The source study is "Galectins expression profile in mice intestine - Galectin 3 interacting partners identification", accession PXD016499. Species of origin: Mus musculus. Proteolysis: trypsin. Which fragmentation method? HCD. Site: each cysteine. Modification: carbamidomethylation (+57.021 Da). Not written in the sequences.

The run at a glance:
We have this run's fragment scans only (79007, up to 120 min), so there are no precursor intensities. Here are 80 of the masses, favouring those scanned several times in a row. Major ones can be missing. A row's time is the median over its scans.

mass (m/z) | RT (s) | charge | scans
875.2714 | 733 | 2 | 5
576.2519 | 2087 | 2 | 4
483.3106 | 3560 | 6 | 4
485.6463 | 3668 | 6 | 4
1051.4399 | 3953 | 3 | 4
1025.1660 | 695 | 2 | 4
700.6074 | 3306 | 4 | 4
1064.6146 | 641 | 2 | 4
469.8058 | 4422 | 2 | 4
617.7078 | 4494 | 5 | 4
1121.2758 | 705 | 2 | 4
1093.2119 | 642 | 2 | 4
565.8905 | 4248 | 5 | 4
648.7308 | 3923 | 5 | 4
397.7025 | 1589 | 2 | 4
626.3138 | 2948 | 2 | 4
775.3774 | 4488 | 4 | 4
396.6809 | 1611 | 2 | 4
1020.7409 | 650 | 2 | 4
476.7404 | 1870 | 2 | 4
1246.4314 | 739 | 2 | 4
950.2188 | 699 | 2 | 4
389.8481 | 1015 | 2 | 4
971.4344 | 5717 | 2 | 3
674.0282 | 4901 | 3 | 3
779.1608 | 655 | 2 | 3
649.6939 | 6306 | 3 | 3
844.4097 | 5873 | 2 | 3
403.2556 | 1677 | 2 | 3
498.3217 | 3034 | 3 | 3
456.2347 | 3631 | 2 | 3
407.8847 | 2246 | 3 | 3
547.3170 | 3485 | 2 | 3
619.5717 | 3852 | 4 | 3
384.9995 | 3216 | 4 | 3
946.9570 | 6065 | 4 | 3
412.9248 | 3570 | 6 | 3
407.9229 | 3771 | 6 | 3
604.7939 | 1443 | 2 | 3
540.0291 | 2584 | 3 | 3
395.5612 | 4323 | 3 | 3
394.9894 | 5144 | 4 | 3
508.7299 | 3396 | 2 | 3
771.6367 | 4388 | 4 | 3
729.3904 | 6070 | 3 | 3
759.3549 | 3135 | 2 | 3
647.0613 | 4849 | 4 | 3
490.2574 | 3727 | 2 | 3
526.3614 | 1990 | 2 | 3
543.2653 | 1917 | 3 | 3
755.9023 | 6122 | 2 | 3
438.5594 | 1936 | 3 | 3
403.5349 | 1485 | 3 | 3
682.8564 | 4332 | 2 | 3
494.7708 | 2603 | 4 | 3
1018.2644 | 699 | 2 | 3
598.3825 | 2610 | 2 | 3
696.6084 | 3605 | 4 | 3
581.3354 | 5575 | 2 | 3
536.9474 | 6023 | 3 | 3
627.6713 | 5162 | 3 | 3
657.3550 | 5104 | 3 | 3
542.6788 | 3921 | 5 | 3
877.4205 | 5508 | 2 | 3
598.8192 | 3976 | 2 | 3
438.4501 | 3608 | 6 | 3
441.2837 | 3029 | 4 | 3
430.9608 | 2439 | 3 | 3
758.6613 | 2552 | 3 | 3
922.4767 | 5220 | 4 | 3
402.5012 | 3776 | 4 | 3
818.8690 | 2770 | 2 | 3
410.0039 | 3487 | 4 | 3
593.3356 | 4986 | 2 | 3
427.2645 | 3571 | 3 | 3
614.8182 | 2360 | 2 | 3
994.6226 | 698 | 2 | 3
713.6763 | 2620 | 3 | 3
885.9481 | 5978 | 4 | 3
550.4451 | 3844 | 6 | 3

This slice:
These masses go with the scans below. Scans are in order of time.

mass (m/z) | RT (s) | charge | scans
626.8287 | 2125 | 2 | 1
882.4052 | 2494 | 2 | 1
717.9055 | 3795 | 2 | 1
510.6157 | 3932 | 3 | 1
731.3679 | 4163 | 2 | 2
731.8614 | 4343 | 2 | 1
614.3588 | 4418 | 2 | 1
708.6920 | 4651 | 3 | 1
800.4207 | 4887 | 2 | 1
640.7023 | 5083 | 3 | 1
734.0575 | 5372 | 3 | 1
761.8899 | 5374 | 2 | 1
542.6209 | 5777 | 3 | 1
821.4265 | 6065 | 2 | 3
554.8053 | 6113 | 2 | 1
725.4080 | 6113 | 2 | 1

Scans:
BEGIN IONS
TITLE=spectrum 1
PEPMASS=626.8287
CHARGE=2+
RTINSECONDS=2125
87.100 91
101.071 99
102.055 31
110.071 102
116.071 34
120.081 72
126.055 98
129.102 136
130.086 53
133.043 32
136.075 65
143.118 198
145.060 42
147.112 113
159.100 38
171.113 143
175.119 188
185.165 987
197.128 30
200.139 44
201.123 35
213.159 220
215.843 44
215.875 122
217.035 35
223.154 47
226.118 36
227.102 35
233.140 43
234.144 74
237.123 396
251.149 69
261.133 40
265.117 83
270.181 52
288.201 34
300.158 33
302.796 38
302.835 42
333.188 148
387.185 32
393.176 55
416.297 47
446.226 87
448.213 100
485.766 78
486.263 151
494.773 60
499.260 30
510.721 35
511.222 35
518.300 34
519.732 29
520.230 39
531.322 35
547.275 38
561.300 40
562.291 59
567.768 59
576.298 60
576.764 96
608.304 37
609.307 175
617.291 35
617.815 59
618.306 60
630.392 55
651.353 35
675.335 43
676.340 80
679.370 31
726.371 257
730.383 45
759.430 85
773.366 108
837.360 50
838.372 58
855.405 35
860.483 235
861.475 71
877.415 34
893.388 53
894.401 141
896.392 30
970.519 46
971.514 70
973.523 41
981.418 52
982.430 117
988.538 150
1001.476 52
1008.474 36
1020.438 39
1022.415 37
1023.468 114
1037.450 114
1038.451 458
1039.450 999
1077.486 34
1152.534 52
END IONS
Assignments: {"175.119": "y1", "288.201": "y2", "416.297": "y3", "531.322": "y4", "630.392": "y5", "759.430": "y6", "860.483": "y7", "988.538": "y8", "494.773": "y8^2", "576.298": "y9^2", "265.117": "b2", "393.176": "b3", "837.360": "b7", "970.519": "y8-18", "971.514": "y8-17", "485.766": "y8-18^2", "486.263": "y8-17^2", "237.123": "a2", "101.071": "immonium Q", "102.055": "immonium E", "136.075": "immonium Y"}
Suggested sequence: TYQTEVDKLR, 0.99

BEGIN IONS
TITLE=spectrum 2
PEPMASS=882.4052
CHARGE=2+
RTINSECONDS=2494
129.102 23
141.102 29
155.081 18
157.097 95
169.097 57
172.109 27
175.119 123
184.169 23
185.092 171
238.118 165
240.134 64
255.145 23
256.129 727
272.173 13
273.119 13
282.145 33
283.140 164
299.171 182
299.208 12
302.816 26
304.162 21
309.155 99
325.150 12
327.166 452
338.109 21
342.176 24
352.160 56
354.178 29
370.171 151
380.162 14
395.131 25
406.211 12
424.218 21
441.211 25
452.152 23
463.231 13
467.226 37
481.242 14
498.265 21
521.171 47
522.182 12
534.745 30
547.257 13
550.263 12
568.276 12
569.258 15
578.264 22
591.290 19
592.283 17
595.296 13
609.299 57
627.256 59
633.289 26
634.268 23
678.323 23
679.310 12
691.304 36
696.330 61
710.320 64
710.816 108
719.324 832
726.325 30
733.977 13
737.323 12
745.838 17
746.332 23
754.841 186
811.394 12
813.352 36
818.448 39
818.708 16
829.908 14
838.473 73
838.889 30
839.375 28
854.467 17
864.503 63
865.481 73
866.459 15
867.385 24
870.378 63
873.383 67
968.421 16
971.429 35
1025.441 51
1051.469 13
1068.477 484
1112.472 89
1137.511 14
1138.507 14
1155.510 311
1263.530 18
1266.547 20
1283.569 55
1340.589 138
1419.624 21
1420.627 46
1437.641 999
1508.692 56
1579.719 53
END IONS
Assignments: {"175.119": "y1", "304.162": "y2", "467.226": "y3", "627.256": "y4", "726.325": "y5", "813.352": "y6", "870.378": "y7", "971.429": "y8", "1068.477": "y9", "534.745": "y9^2", "1155.510": "y10", "578.264": "y10^2", "1283.569": "y11", "1340.589": "y12", "1437.641": "y13", "719.324": "y13^2", "1508.692": "y14", "754.841": "y14^2", "1579.719": "y15", "838.889": "y16^2", "185.092": "b2", "256.129": "b3", "327.166": "b4", "424.218": "b5", "481.242": "b6", "609.299": "b7", "696.330": "b8", "569.258": "y10-18^2", "1266.547": "y11-17", "633.289": "y11-18^2", "1419.624": "y13-18", "1420.627": "y13-17", "710.320": "y13-18^2", "710.816": "y13-17^2", "745.838": "y14-18^2", "746.332": "y14-17^2", "238.118": "b3-18", "309.155": "b4-18", "406.211": "b5-18", "463.231": "b6-18", "591.290": "b7-18", "678.323": "b8-18", "679.310": "b8-17", "157.097": "a2", "299.171": "a4", "141.102": "internal PA-28", "155.081": "internal PG", "169.097": "internal PA", "240.134": "internal PAA", "273.119": "internal GQS", "283.140": "internal PGQ", "354.178": "internal APGQ", "370.171": "internal PGQS", "568.276": "internal PGQSPT"}
Suggested sequence: SPAAPGQSPTGSVCYER, 0.99

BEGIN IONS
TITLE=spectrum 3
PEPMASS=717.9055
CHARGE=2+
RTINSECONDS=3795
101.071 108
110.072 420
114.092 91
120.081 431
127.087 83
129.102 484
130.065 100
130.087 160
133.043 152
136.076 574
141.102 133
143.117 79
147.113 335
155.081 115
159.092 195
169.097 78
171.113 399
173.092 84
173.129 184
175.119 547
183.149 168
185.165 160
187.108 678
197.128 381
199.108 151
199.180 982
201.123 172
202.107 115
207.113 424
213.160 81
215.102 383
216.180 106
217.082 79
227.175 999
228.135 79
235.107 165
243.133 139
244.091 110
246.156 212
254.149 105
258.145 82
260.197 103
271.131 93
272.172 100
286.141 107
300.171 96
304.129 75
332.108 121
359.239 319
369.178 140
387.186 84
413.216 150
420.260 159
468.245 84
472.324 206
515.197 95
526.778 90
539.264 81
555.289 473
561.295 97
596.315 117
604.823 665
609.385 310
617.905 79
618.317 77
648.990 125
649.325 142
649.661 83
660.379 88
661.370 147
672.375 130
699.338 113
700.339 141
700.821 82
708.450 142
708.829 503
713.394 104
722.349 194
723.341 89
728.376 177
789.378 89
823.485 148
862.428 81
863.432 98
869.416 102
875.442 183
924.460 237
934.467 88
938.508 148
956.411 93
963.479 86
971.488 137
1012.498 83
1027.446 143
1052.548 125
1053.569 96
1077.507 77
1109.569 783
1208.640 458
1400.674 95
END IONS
Assignments: {"175.119": "y1", "246.156": "y2", "359.239": "y3", "472.324": "y4", "609.385": "y5", "708.450": "y6", "823.485": "y7", "938.508": "y8", "1052.548": "y9", "526.778": "y9^2", "1109.569": "y10", "555.289": "y10^2", "1208.640": "y11", "604.823": "y11^2", "661.370": "y12^2", "227.175": "b2", "963.479": "b9", "596.315": "y11-17^2", "199.180": "a2", "110.072": "immonium H"}
Suggested sequence: LLVGNDDVHIIAR, 0.99

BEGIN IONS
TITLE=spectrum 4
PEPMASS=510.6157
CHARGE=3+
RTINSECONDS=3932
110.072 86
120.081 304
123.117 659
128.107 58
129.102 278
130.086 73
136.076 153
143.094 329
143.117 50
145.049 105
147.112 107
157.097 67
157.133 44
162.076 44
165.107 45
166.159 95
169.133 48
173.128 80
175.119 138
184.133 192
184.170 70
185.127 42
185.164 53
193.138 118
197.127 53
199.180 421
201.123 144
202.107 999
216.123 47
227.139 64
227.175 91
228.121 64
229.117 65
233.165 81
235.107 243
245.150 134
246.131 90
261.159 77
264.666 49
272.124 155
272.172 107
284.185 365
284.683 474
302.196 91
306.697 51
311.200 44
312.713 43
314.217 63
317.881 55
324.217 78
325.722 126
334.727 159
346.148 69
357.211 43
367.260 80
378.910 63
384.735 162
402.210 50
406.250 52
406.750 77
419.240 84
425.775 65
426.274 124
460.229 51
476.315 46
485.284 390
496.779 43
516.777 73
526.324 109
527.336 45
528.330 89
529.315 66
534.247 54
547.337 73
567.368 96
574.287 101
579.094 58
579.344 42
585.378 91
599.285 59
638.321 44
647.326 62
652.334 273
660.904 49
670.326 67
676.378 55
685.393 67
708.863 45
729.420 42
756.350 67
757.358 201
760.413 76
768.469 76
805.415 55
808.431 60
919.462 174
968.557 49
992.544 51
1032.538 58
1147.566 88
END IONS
Assignments: {"175.119": "y1", "272.172": "y2", "419.240": "y3", "547.337": "y4", "676.378": "y5", "805.415": "y6", "919.462": "y7", "460.229": "y7^2", "1032.538": "y8", "516.777": "y8^2", "1147.566": "y9", "574.287": "y9^2", "652.334": "y11^2", "227.175": "b2", "402.210": "y3-17", "199.180": "a2", "120.081": "immonium F"}
Suggested sequence: IIGVDINEEKFPR, 0.99

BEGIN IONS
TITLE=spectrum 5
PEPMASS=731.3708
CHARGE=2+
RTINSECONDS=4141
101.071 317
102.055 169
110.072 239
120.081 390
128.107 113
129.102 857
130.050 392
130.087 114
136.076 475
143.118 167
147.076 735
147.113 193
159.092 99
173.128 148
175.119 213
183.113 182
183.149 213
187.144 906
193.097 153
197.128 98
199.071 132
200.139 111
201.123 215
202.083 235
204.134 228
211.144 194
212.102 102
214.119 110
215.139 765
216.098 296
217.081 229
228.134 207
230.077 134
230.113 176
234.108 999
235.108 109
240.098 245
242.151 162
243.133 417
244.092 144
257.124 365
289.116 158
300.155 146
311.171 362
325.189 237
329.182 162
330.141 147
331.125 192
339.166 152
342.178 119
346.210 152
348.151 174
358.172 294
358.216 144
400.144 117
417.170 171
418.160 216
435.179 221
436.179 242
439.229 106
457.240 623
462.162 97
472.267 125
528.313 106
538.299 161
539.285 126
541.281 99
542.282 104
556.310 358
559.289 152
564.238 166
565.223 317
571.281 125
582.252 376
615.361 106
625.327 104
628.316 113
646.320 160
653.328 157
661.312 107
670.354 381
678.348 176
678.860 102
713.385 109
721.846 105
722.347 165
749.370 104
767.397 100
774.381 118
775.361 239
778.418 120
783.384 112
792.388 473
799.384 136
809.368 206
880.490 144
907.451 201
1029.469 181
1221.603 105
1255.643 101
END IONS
Assignments: {"147.076": "y1", "234.108": "y2", "348.151": "y3", "435.179": "y4", "582.252": "y5", "792.388": "y7", "201.123": "b2", "329.182": "b3", "457.240": "b4", "556.310": "b5", "670.354": "b6", "767.397": "b7", "880.490": "b8", "130.050": "y1-17", "216.098": "y2-18", "217.081": "y2-17", "330.141": "y3-18", "331.125": "y3-17", "417.170": "y4-18", "418.160": "y4-17", "564.238": "y5-18", "565.223": "y5-17", "774.381": "y7-18", "775.361": "y7-17", "183.113": "b2-18", "311.171": "b3-18", "439.229": "b4-18", "538.299": "b5-18", "539.285": "b5-17", "653.328": "b6-17", "173.128": "a2", "528.313": "a5", "183.149": "internal PI-28", "200.139": "internal QV-28", "202.083": "internal SN", "211.144": "internal PI", "212.102": "internal NP", "214.119": "internal VN", "228.134": "internal QV", "230.113": "internal TQ", "235.108": "internal FS", "257.124": "internal QQ", "289.116": "internal SNS", "325.189": "internal NPI", "342.178": "internal QVN", "358.172": "internal TQQ", "436.179": "internal FSNS", "559.289": "internal PIFSN", "646.320": "internal PIFSNS", "101.071": "immonium Q", "120.081": "immonium F"}
Suggested sequence: VTQQVNPIFSNSQ, 0.99

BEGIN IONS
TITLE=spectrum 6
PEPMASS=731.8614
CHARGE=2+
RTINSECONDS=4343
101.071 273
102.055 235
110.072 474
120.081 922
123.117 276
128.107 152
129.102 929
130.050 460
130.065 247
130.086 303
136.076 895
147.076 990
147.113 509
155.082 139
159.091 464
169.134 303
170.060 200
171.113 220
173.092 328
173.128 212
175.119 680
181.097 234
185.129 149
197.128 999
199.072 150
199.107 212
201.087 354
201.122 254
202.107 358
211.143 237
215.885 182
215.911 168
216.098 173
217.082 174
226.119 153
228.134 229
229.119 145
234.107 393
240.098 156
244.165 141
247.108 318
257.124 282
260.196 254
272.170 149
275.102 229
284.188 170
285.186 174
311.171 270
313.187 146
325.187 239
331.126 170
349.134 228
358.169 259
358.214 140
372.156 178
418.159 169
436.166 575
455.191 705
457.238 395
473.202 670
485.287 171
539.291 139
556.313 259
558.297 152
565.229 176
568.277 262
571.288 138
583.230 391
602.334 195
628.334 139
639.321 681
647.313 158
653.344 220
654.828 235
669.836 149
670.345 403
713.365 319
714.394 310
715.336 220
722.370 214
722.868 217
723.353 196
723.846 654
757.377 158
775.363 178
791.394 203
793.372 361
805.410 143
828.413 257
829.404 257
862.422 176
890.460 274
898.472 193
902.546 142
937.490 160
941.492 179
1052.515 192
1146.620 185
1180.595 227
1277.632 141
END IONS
Against scan 5, the neutral mass is about 0.98 Da heavier. Shared peaks include scan 5's b2, b4, b5, b6, y1 and y2. Moved by the same mass: that scan's y3 to 349.134, y4 to 436.166, y5 to 583.230, y7 to 793.372.
Assignments: {"147.076": "y1", "234.107": "y2", "349.134": "y3", "436.166": "y4", "583.230": "y5", "793.372": "y7", "201.122": "b2", "457.238": "b4", "556.313": "b5", "670.345": "b6", "130.050": "y1-17", "216.098": "y2-18", "217.082": "y2-17", "331.126": "y3-18", "418.159": "y4-18", "565.229": "y5-18", "775.363": "y7-18", "311.171": "b3-18", "539.291": "b5-17", "173.128": "a2", "723.353": "p-17^2", "325.187": "internal NPI", "358.169": "internal TQQ", "358.214": "internal PIF", "101.071": "immonium Q", "120.081": "immonium F"}
Suggested sequence: VTQQVNPIFSN(+0.98)SQ, 0.99

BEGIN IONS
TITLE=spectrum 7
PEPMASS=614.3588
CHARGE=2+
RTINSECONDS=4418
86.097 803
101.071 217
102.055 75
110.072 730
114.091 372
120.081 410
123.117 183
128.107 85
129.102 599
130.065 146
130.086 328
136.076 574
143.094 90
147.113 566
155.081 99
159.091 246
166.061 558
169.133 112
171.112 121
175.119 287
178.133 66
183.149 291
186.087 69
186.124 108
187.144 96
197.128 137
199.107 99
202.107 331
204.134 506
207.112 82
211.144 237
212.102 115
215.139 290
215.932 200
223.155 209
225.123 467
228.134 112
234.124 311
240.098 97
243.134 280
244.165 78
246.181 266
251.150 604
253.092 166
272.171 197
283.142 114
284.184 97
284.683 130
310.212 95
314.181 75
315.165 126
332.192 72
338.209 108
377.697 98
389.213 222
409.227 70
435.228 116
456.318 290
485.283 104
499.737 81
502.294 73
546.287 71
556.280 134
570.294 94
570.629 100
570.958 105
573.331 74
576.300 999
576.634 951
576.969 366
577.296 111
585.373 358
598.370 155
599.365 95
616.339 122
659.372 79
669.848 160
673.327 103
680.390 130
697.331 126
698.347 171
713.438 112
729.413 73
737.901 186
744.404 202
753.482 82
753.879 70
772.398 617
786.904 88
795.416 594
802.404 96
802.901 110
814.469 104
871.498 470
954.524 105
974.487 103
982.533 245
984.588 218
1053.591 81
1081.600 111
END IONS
Assignments: {"147.113": "y1", "246.181": "y2", "456.318": "y4", "753.482": "y7", "673.327": "b5", "772.398": "b6", "435.228": "b7^2", "982.533": "b8", "1081.600": "b9", "129.102": "y1-18", "130.086": "y1-17", "377.697": "b6-18^2", "744.404": "a6", "86.097": "immonium L/I", "102.055": "immonium E", "120.081": "immonium F"}
Suggested sequence: (+42.01)-REFPTVPLVK, 0.60; else other, 0.40

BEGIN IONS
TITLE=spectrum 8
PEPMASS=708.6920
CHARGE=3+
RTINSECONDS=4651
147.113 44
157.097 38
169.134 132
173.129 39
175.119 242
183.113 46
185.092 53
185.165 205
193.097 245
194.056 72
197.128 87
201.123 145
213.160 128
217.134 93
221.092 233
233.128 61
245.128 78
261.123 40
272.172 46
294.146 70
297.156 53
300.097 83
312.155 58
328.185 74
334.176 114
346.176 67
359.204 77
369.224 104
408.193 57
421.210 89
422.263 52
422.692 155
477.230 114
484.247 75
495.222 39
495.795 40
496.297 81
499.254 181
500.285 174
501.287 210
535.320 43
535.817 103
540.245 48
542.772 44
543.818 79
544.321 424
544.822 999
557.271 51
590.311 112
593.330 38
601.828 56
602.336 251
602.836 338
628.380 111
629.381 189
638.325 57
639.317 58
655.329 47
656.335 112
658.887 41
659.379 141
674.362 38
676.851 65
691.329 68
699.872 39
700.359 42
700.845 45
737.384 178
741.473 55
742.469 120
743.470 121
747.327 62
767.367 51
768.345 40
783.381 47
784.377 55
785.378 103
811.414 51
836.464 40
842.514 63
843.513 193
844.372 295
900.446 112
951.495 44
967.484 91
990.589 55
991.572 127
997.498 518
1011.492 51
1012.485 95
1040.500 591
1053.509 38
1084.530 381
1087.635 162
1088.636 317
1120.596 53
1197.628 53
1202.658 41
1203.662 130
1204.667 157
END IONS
Assignments: {"175.119": "y1", "272.172": "y2", "359.204": "y3", "747.327": "y7", "844.372": "y8", "422.692": "y8^2", "1040.500": "y10", "557.271": "b6", "656.335": "b7", "785.378": "b8", "297.156": "b3-18", "540.245": "b6-17", "638.325": "b7-18", "767.367": "b8-18", "768.345": "b8-17", "967.484": "b10-18"}
Suggested sequence: QSVANGVEISVPVPSDADSPR, 0.90
Probably co-isolated: VLDPFTIKPLDR (2+), giving b2 213.160, b3 328.185, y4 500.285, y5 628.380, y7 842.514

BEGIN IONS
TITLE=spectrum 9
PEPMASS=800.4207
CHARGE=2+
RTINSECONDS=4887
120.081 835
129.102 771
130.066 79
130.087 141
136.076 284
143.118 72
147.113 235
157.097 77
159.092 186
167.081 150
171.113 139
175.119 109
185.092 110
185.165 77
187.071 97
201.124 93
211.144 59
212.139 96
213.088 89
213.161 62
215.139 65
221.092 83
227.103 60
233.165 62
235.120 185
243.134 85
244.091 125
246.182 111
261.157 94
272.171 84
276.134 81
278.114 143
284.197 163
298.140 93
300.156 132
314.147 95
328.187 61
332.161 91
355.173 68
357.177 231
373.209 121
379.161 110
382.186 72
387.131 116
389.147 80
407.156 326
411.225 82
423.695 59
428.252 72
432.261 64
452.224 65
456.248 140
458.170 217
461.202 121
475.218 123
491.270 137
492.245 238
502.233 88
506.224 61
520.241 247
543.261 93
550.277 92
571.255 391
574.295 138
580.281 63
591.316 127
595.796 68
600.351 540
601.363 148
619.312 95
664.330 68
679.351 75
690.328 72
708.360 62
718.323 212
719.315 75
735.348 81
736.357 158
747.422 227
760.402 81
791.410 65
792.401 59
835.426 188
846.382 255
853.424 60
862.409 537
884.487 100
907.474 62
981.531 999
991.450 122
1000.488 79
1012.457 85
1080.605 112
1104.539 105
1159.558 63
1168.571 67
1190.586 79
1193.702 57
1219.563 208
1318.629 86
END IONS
Assignments: {"147.113": "y1", "246.182": "y2", "432.261": "y3", "600.351": "y5", "747.422": "y6", "884.487": "y7", "981.531": "y8", "491.270": "y8^2", "1080.605": "y9", "221.092": "b2", "278.114": "b3", "407.156": "b4", "520.241": "b5", "619.312": "b6", "853.424": "b8", "1000.488": "b9", "1168.571": "b11", "129.102": "y1-18", "130.087": "y1-17", "389.147": "b4-18", "502.233": "b5-18", "379.161": "a4", "492.245": "a5", "591.316": "a6", "791.410": "p-18^2", "244.091": "internal GGE", "300.156": "internal GEL", "357.177": "internal GGEL", "382.186": "internal PHF", "550.277": "internal PHFPA", "736.357": "internal PHFPAW", "120.081": "immonium F", "136.076": "immonium Y", "159.092": "immonium W"}
Suggested sequence: YGGELVPHFPAWVK, 0.99

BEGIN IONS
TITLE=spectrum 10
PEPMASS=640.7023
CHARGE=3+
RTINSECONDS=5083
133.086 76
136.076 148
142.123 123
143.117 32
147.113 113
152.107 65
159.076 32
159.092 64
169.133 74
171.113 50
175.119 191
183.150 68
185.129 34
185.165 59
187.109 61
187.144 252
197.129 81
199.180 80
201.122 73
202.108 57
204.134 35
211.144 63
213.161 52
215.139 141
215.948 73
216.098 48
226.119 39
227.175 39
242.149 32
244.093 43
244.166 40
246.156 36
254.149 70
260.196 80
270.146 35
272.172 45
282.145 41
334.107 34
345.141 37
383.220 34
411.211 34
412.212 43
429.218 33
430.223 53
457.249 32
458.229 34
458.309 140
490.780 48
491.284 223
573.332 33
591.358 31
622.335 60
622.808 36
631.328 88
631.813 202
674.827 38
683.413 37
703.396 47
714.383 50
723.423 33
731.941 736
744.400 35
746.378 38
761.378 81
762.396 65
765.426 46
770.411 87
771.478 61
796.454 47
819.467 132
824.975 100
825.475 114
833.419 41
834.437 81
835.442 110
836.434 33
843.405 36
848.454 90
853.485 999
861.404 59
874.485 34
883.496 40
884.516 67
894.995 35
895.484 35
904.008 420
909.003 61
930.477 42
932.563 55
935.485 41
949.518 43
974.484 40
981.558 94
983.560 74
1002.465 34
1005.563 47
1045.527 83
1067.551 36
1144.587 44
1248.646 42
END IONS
Assignments: {"175.119": "y1", "246.156": "y2", "458.309": "y4", "573.332": "y5", "771.478": "y7", "983.560": "y9", "683.413": "y12^2", "731.941": "y13^2", "796.454": "y14^2", "824.975": "y15^2", "853.485": "y16^2", "904.008": "y17^2", "215.139": "b2", "458.229": "b5", "723.423": "y13-17^2", "894.995": "y17-18^2", "895.484": "y17-17^2", "197.129": "b2-18", "254.149": "b3-18", "187.144": "a2", "244.166": "a3", "143.117": "internal VA-28", "159.076": "internal TG", "171.113": "internal VA", "183.150": "internal PL-28", "185.165": "internal IV-28", "199.180": "internal LI-28", "211.144": "internal PL", "213.161": "internal IV", "216.098": "internal TGG", "227.175": "internal LI", "244.093": "internal GGE", "345.141": "internal TGGE", "825.475": "y15^2 isotope"}
Suggested sequence: LTGGEPLIRPDVVDIVAR, 0.99

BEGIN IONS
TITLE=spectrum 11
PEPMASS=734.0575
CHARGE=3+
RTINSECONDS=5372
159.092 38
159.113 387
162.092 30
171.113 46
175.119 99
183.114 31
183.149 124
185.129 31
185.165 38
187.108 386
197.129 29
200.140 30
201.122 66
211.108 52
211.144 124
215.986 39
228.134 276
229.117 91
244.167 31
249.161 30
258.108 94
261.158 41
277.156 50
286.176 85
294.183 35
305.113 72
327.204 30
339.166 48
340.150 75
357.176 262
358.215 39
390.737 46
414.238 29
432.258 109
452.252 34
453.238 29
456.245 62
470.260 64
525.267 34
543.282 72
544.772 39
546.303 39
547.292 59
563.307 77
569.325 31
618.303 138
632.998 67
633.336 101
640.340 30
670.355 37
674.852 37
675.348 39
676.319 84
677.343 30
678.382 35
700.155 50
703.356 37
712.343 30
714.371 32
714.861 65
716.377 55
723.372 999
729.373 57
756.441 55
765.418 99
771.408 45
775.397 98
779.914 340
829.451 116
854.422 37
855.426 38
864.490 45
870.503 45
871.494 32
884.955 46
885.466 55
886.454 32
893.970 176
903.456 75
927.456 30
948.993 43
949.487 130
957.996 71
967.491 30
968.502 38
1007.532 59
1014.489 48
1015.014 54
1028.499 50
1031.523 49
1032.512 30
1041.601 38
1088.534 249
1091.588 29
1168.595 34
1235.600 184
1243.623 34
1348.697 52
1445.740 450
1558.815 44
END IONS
Assignments: {"175.119": "y1", "432.258": "y3", "547.292": "y4", "676.319": "y5", "775.397": "y6", "903.456": "y7", "1031.523": "y8", "1088.534": "y9", "544.772": "y9^2", "1235.600": "y10", "618.303": "y10^2", "1348.697": "y11", "674.852": "y11^2", "1445.740": "y12", "723.372": "y12^2", "1558.815": "y13", "779.914": "y13^2", "829.451": "y14^2", "893.970": "y15^2", "957.996": "y16^2", "1007.532": "y17^2", "187.108": "b2", "286.176": "b3", "414.238": "b4", "543.282": "b5", "948.993": "b17^2", "1014.489": "y8-17", "714.371": "y12-18^2", "714.861": "y12-17^2", "771.408": "y13-17^2", "884.955": "y15-18^2", "885.466": "y15-17^2", "949.487": "y16-17^2", "525.267": "b5-18", "159.113": "a2", "183.149": "internal LP-28", "200.140": "internal VQ-28", "201.122": "internal EV-28", "211.108": "internal EV-18", "211.144": "internal LP", "228.134": "internal VQ", "229.117": "internal EV", "258.108": "internal QE", "261.158": "internal LF", "327.204": "internal VVQ", "339.166": "internal VQE-18", "357.176": "internal VQE", "358.215": "internal PLF", "456.245": "internal VVQE", "470.260": "internal QEVL", "675.348": "y11^2 isotope"}
Suggested sequence: SVVQEVLPLFGQQVEDKER, 0.99

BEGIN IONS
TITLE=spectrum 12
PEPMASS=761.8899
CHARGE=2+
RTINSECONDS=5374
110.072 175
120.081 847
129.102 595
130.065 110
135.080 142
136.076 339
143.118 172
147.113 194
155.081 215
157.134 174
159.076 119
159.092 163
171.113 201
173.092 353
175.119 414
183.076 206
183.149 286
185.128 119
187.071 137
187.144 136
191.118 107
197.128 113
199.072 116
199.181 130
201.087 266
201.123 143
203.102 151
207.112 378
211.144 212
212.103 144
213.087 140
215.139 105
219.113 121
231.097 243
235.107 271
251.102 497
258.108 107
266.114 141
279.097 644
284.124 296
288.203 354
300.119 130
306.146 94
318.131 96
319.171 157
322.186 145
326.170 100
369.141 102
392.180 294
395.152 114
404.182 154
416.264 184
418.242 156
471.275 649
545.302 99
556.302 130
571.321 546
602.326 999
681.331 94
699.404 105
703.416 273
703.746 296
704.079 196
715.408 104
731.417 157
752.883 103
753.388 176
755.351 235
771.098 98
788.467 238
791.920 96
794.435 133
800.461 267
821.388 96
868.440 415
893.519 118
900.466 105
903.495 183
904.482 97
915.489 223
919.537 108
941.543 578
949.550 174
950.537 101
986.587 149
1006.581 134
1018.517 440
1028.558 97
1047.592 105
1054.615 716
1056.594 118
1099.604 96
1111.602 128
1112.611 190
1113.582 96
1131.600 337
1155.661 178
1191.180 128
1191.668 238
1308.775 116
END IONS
Assignments: {"175.119": "y1", "319.171": "y3", "418.242": "y4", "788.467": "y8", "903.495": "y9", "1018.517": "y10", "1131.600": "y11", "279.097": "b2", "392.180": "b3", "1113.582": "y11-18", "251.102": "a2", "752.883": "p-18^2", "753.388": "p-17^2", "136.076": "immonium Y"}
Suggested sequence: DYLLDDGTLVVSGR, 0.99
Probably co-isolated: EATESFASDPILYRPVAVALDTKGPEIR (4+), giving b2 201.087, y2 288.203, y5 571.321, y7 800.461, y8 915.489, y10 1099.604

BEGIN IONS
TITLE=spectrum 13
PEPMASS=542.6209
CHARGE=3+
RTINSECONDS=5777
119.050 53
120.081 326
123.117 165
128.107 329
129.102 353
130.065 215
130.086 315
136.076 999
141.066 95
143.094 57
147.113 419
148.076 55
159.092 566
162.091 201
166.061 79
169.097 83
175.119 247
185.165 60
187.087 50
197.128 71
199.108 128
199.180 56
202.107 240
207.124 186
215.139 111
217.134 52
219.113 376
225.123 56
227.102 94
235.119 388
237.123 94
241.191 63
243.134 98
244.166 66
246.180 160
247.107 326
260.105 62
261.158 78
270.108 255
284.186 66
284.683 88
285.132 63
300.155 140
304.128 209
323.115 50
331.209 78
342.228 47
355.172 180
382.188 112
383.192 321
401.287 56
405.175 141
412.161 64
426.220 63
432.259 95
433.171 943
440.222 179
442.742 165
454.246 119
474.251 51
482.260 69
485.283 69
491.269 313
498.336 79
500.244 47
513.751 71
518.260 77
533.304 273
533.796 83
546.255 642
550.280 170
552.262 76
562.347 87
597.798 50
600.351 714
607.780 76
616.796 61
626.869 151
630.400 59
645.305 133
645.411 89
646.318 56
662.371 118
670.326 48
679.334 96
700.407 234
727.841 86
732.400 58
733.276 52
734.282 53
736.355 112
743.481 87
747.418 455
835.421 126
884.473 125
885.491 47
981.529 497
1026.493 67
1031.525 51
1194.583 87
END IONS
Relative to scan 9, this peptide measures about 26.01 Da heavier. Shared peaks include scan 9's y1, y2, y3, y5, y6, y7, y8 and y8^2. Shifted by that mass: that scan's b2 to 247.107, b3 to 304.128, b4 to 433.171, b5 to 546.255, b9 to 1026.493.
Assignments: {"147.113": "y1", "246.180": "y2", "432.259": "y3", "600.351": "y5", "747.418": "y6", "884.473": "y7", "442.742": "y7^2", "981.529": "y8", "491.269": "y8^2", "247.107": "b2", "304.128": "b3", "433.171": "b4", "546.255": "b5", "440.222": "b8^2", "1026.493": "b9", "513.751": "b9^2", "1194.583": "b11", "597.798": "b11^2", "129.102": "y1-18", "130.086": "y1-17", "485.283": "y4-18", "162.091": "a1", "219.113": "a2", "405.175": "a4", "518.260": "a5", "169.097": "internal PA", "197.128": "internal VP", "207.124": "internal PH-28", "215.139": "internal EL-28", "225.123": "internal EL-18", "235.119": "internal PH", "243.134": "internal EL", "285.132": "internal HF", "300.155": "internal GEL", "382.188": "internal PHF", "454.246": "internal PAWV", "550.280": "internal PHFPA", "736.355": "internal PHFPAW", "120.081": "immonium F", "136.076": "immonium Y", "159.092": "immonium W"}
Suggested sequence: (+26.02)-YGGELVPHFPAWVK, 0.90

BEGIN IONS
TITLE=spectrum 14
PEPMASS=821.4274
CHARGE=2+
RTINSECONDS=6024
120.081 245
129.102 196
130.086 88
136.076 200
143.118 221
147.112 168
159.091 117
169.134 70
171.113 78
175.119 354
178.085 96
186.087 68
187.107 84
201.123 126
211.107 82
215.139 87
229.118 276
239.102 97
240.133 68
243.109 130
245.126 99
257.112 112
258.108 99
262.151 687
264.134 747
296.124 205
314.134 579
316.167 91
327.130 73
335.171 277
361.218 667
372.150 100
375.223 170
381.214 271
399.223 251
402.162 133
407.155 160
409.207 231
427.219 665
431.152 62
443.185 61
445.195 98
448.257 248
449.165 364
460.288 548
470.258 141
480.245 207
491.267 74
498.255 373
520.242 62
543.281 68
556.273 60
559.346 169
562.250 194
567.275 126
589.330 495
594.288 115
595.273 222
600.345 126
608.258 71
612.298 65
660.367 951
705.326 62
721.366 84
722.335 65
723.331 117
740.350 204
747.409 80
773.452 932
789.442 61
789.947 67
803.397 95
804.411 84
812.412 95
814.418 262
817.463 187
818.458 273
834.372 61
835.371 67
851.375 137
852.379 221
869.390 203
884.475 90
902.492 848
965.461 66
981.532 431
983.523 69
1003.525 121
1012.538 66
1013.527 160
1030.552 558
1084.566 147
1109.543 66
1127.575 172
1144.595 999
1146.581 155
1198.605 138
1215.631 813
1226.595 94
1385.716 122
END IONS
Assignments: {"147.112": "y1", "600.345": "y5", "884.475": "y7", "981.532": "y8", "491.267": "y8^2", "449.165": "b4", "562.250": "b5", "129.102": "y1-18", "130.086": "y1-17", "431.152": "b4-18", "178.085": "a1", "812.412": "p-18^2", "120.081": "immonium F", "136.076": "immonium Y", "159.091": "immonium W"}
Suggested sequence: (+42.01)-YGGELVPHFPAWVK, 0.40; else other, 0.60

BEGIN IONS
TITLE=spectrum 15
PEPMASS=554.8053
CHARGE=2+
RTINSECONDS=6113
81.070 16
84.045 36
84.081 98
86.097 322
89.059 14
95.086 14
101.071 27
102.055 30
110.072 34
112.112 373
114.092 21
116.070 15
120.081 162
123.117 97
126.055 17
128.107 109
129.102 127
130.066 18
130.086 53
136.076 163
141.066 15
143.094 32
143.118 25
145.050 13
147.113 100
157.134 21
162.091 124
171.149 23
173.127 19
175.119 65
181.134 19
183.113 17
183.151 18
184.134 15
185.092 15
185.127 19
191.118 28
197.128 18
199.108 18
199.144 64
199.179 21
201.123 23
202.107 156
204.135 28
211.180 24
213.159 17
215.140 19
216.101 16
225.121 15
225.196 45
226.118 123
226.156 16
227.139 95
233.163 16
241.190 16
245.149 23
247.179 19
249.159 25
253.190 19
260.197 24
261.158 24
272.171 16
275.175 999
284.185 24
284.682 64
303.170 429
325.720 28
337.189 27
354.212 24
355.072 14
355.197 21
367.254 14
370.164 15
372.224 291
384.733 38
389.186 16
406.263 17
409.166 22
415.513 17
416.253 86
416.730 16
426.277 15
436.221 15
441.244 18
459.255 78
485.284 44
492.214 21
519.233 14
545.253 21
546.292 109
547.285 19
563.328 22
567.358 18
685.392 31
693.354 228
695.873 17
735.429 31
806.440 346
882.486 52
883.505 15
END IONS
Assignments: {"147.113": "y1", "275.175": "y2", "372.224": "y3", "459.255": "y4", "546.292": "y5", "693.354": "y6", "806.440": "y7", "303.170": "b2", "416.253": "b3", "563.328": "b4", "129.102": "y1-18", "130.086": "y1-17", "354.212": "y3-18", "355.197": "y3-17", "441.244": "y4-18", "162.091": "a1", "185.092": "internal SP", "226.118": "internal PQ", "233.163": "internal LF-28", "261.158": "internal LF", "84.045": "immonium Q-17", "84.081": "immonium K-17", "86.097": "immonium L/I", "101.071": "immonium Q", "120.081": "immonium F", "136.076": "immonium Y"}
Suggested sequence: (+26.02)-YLLFSSPQK, 0.85; else other, 0.15

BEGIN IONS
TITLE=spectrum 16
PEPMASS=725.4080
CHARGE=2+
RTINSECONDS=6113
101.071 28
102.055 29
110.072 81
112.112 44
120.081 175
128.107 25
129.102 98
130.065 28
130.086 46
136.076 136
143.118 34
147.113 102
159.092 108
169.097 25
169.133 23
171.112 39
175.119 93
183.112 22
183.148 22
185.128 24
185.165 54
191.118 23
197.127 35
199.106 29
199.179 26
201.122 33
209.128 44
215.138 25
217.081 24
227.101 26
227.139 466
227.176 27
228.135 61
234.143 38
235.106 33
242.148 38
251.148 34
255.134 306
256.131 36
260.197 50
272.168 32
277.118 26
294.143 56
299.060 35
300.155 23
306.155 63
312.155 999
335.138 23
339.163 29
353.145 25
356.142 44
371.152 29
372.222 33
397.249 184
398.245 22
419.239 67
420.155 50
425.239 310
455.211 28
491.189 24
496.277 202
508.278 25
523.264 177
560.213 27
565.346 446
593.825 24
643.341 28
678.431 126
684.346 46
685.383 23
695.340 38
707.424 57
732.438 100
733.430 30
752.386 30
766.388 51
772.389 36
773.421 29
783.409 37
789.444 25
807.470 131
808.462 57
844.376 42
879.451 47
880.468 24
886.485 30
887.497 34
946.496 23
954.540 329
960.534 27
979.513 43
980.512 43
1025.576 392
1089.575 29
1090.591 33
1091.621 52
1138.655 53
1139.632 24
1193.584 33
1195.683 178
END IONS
Assignments: {"147.113": "y1", "260.197": "y2", "565.346": "y5", "678.431": "y6", "807.470": "y7", "954.540": "y8", "1025.576": "y9", "1138.655": "y10", "1195.683": "y11", "255.134": "b2", "312.155": "b3", "425.239": "b4", "496.277": "b5", "643.341": "b6", "772.389": "b7", "129.102": "y1-18", "130.086": "y1-17", "294.143": "b3-18", "227.139": "a2", "143.118": "internal LG-28", "169.097": "internal PA", "171.112": "internal LG", "185.128": "internal LA", "242.148": "internal GLA", "251.148": "internal HI", "277.118": "internal FE", "306.155": "internal PAH", "419.239": "internal IPAH", "102.055": "immonium E", "110.072": "immonium H", "120.081": "immonium F"}
Suggested sequence: (+26.02)-DLGLAFEIPAHIK, 0.85; else other, 0.15

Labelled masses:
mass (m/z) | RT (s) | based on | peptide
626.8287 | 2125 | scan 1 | TYQTEVDKLR
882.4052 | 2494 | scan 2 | SPAAPGQSPTGSVCYER
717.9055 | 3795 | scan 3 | LLVGNDDVHIIAR
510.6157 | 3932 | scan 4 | IIGVDINEEKFPR
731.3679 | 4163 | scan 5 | VTQQVNPIFSNSQ
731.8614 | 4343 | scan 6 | VTQQVNPIFSN(+0.98)SQ
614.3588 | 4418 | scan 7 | (+42.01)-REFPTVPLVK (uncertain)
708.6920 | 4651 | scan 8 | QSVANGVEISVPVPSDADSPR
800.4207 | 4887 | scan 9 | YGGELVPHFPAWVK
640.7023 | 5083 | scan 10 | LTGGEPLIRPDVVDIVAR
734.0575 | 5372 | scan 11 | SVVQEVLPLFGQQVEDKER
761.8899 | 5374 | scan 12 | DYLLDDGTLVVSGR
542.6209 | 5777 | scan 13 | (+26.02)-YGGELVPHFPAWVK
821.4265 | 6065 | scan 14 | (+42.01)-YGGELVPHFPAWVK (only a guess)
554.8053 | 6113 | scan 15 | (+26.02)-YLLFSSPQK
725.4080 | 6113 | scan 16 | (+26.02)-DLGLAFEIPAHIK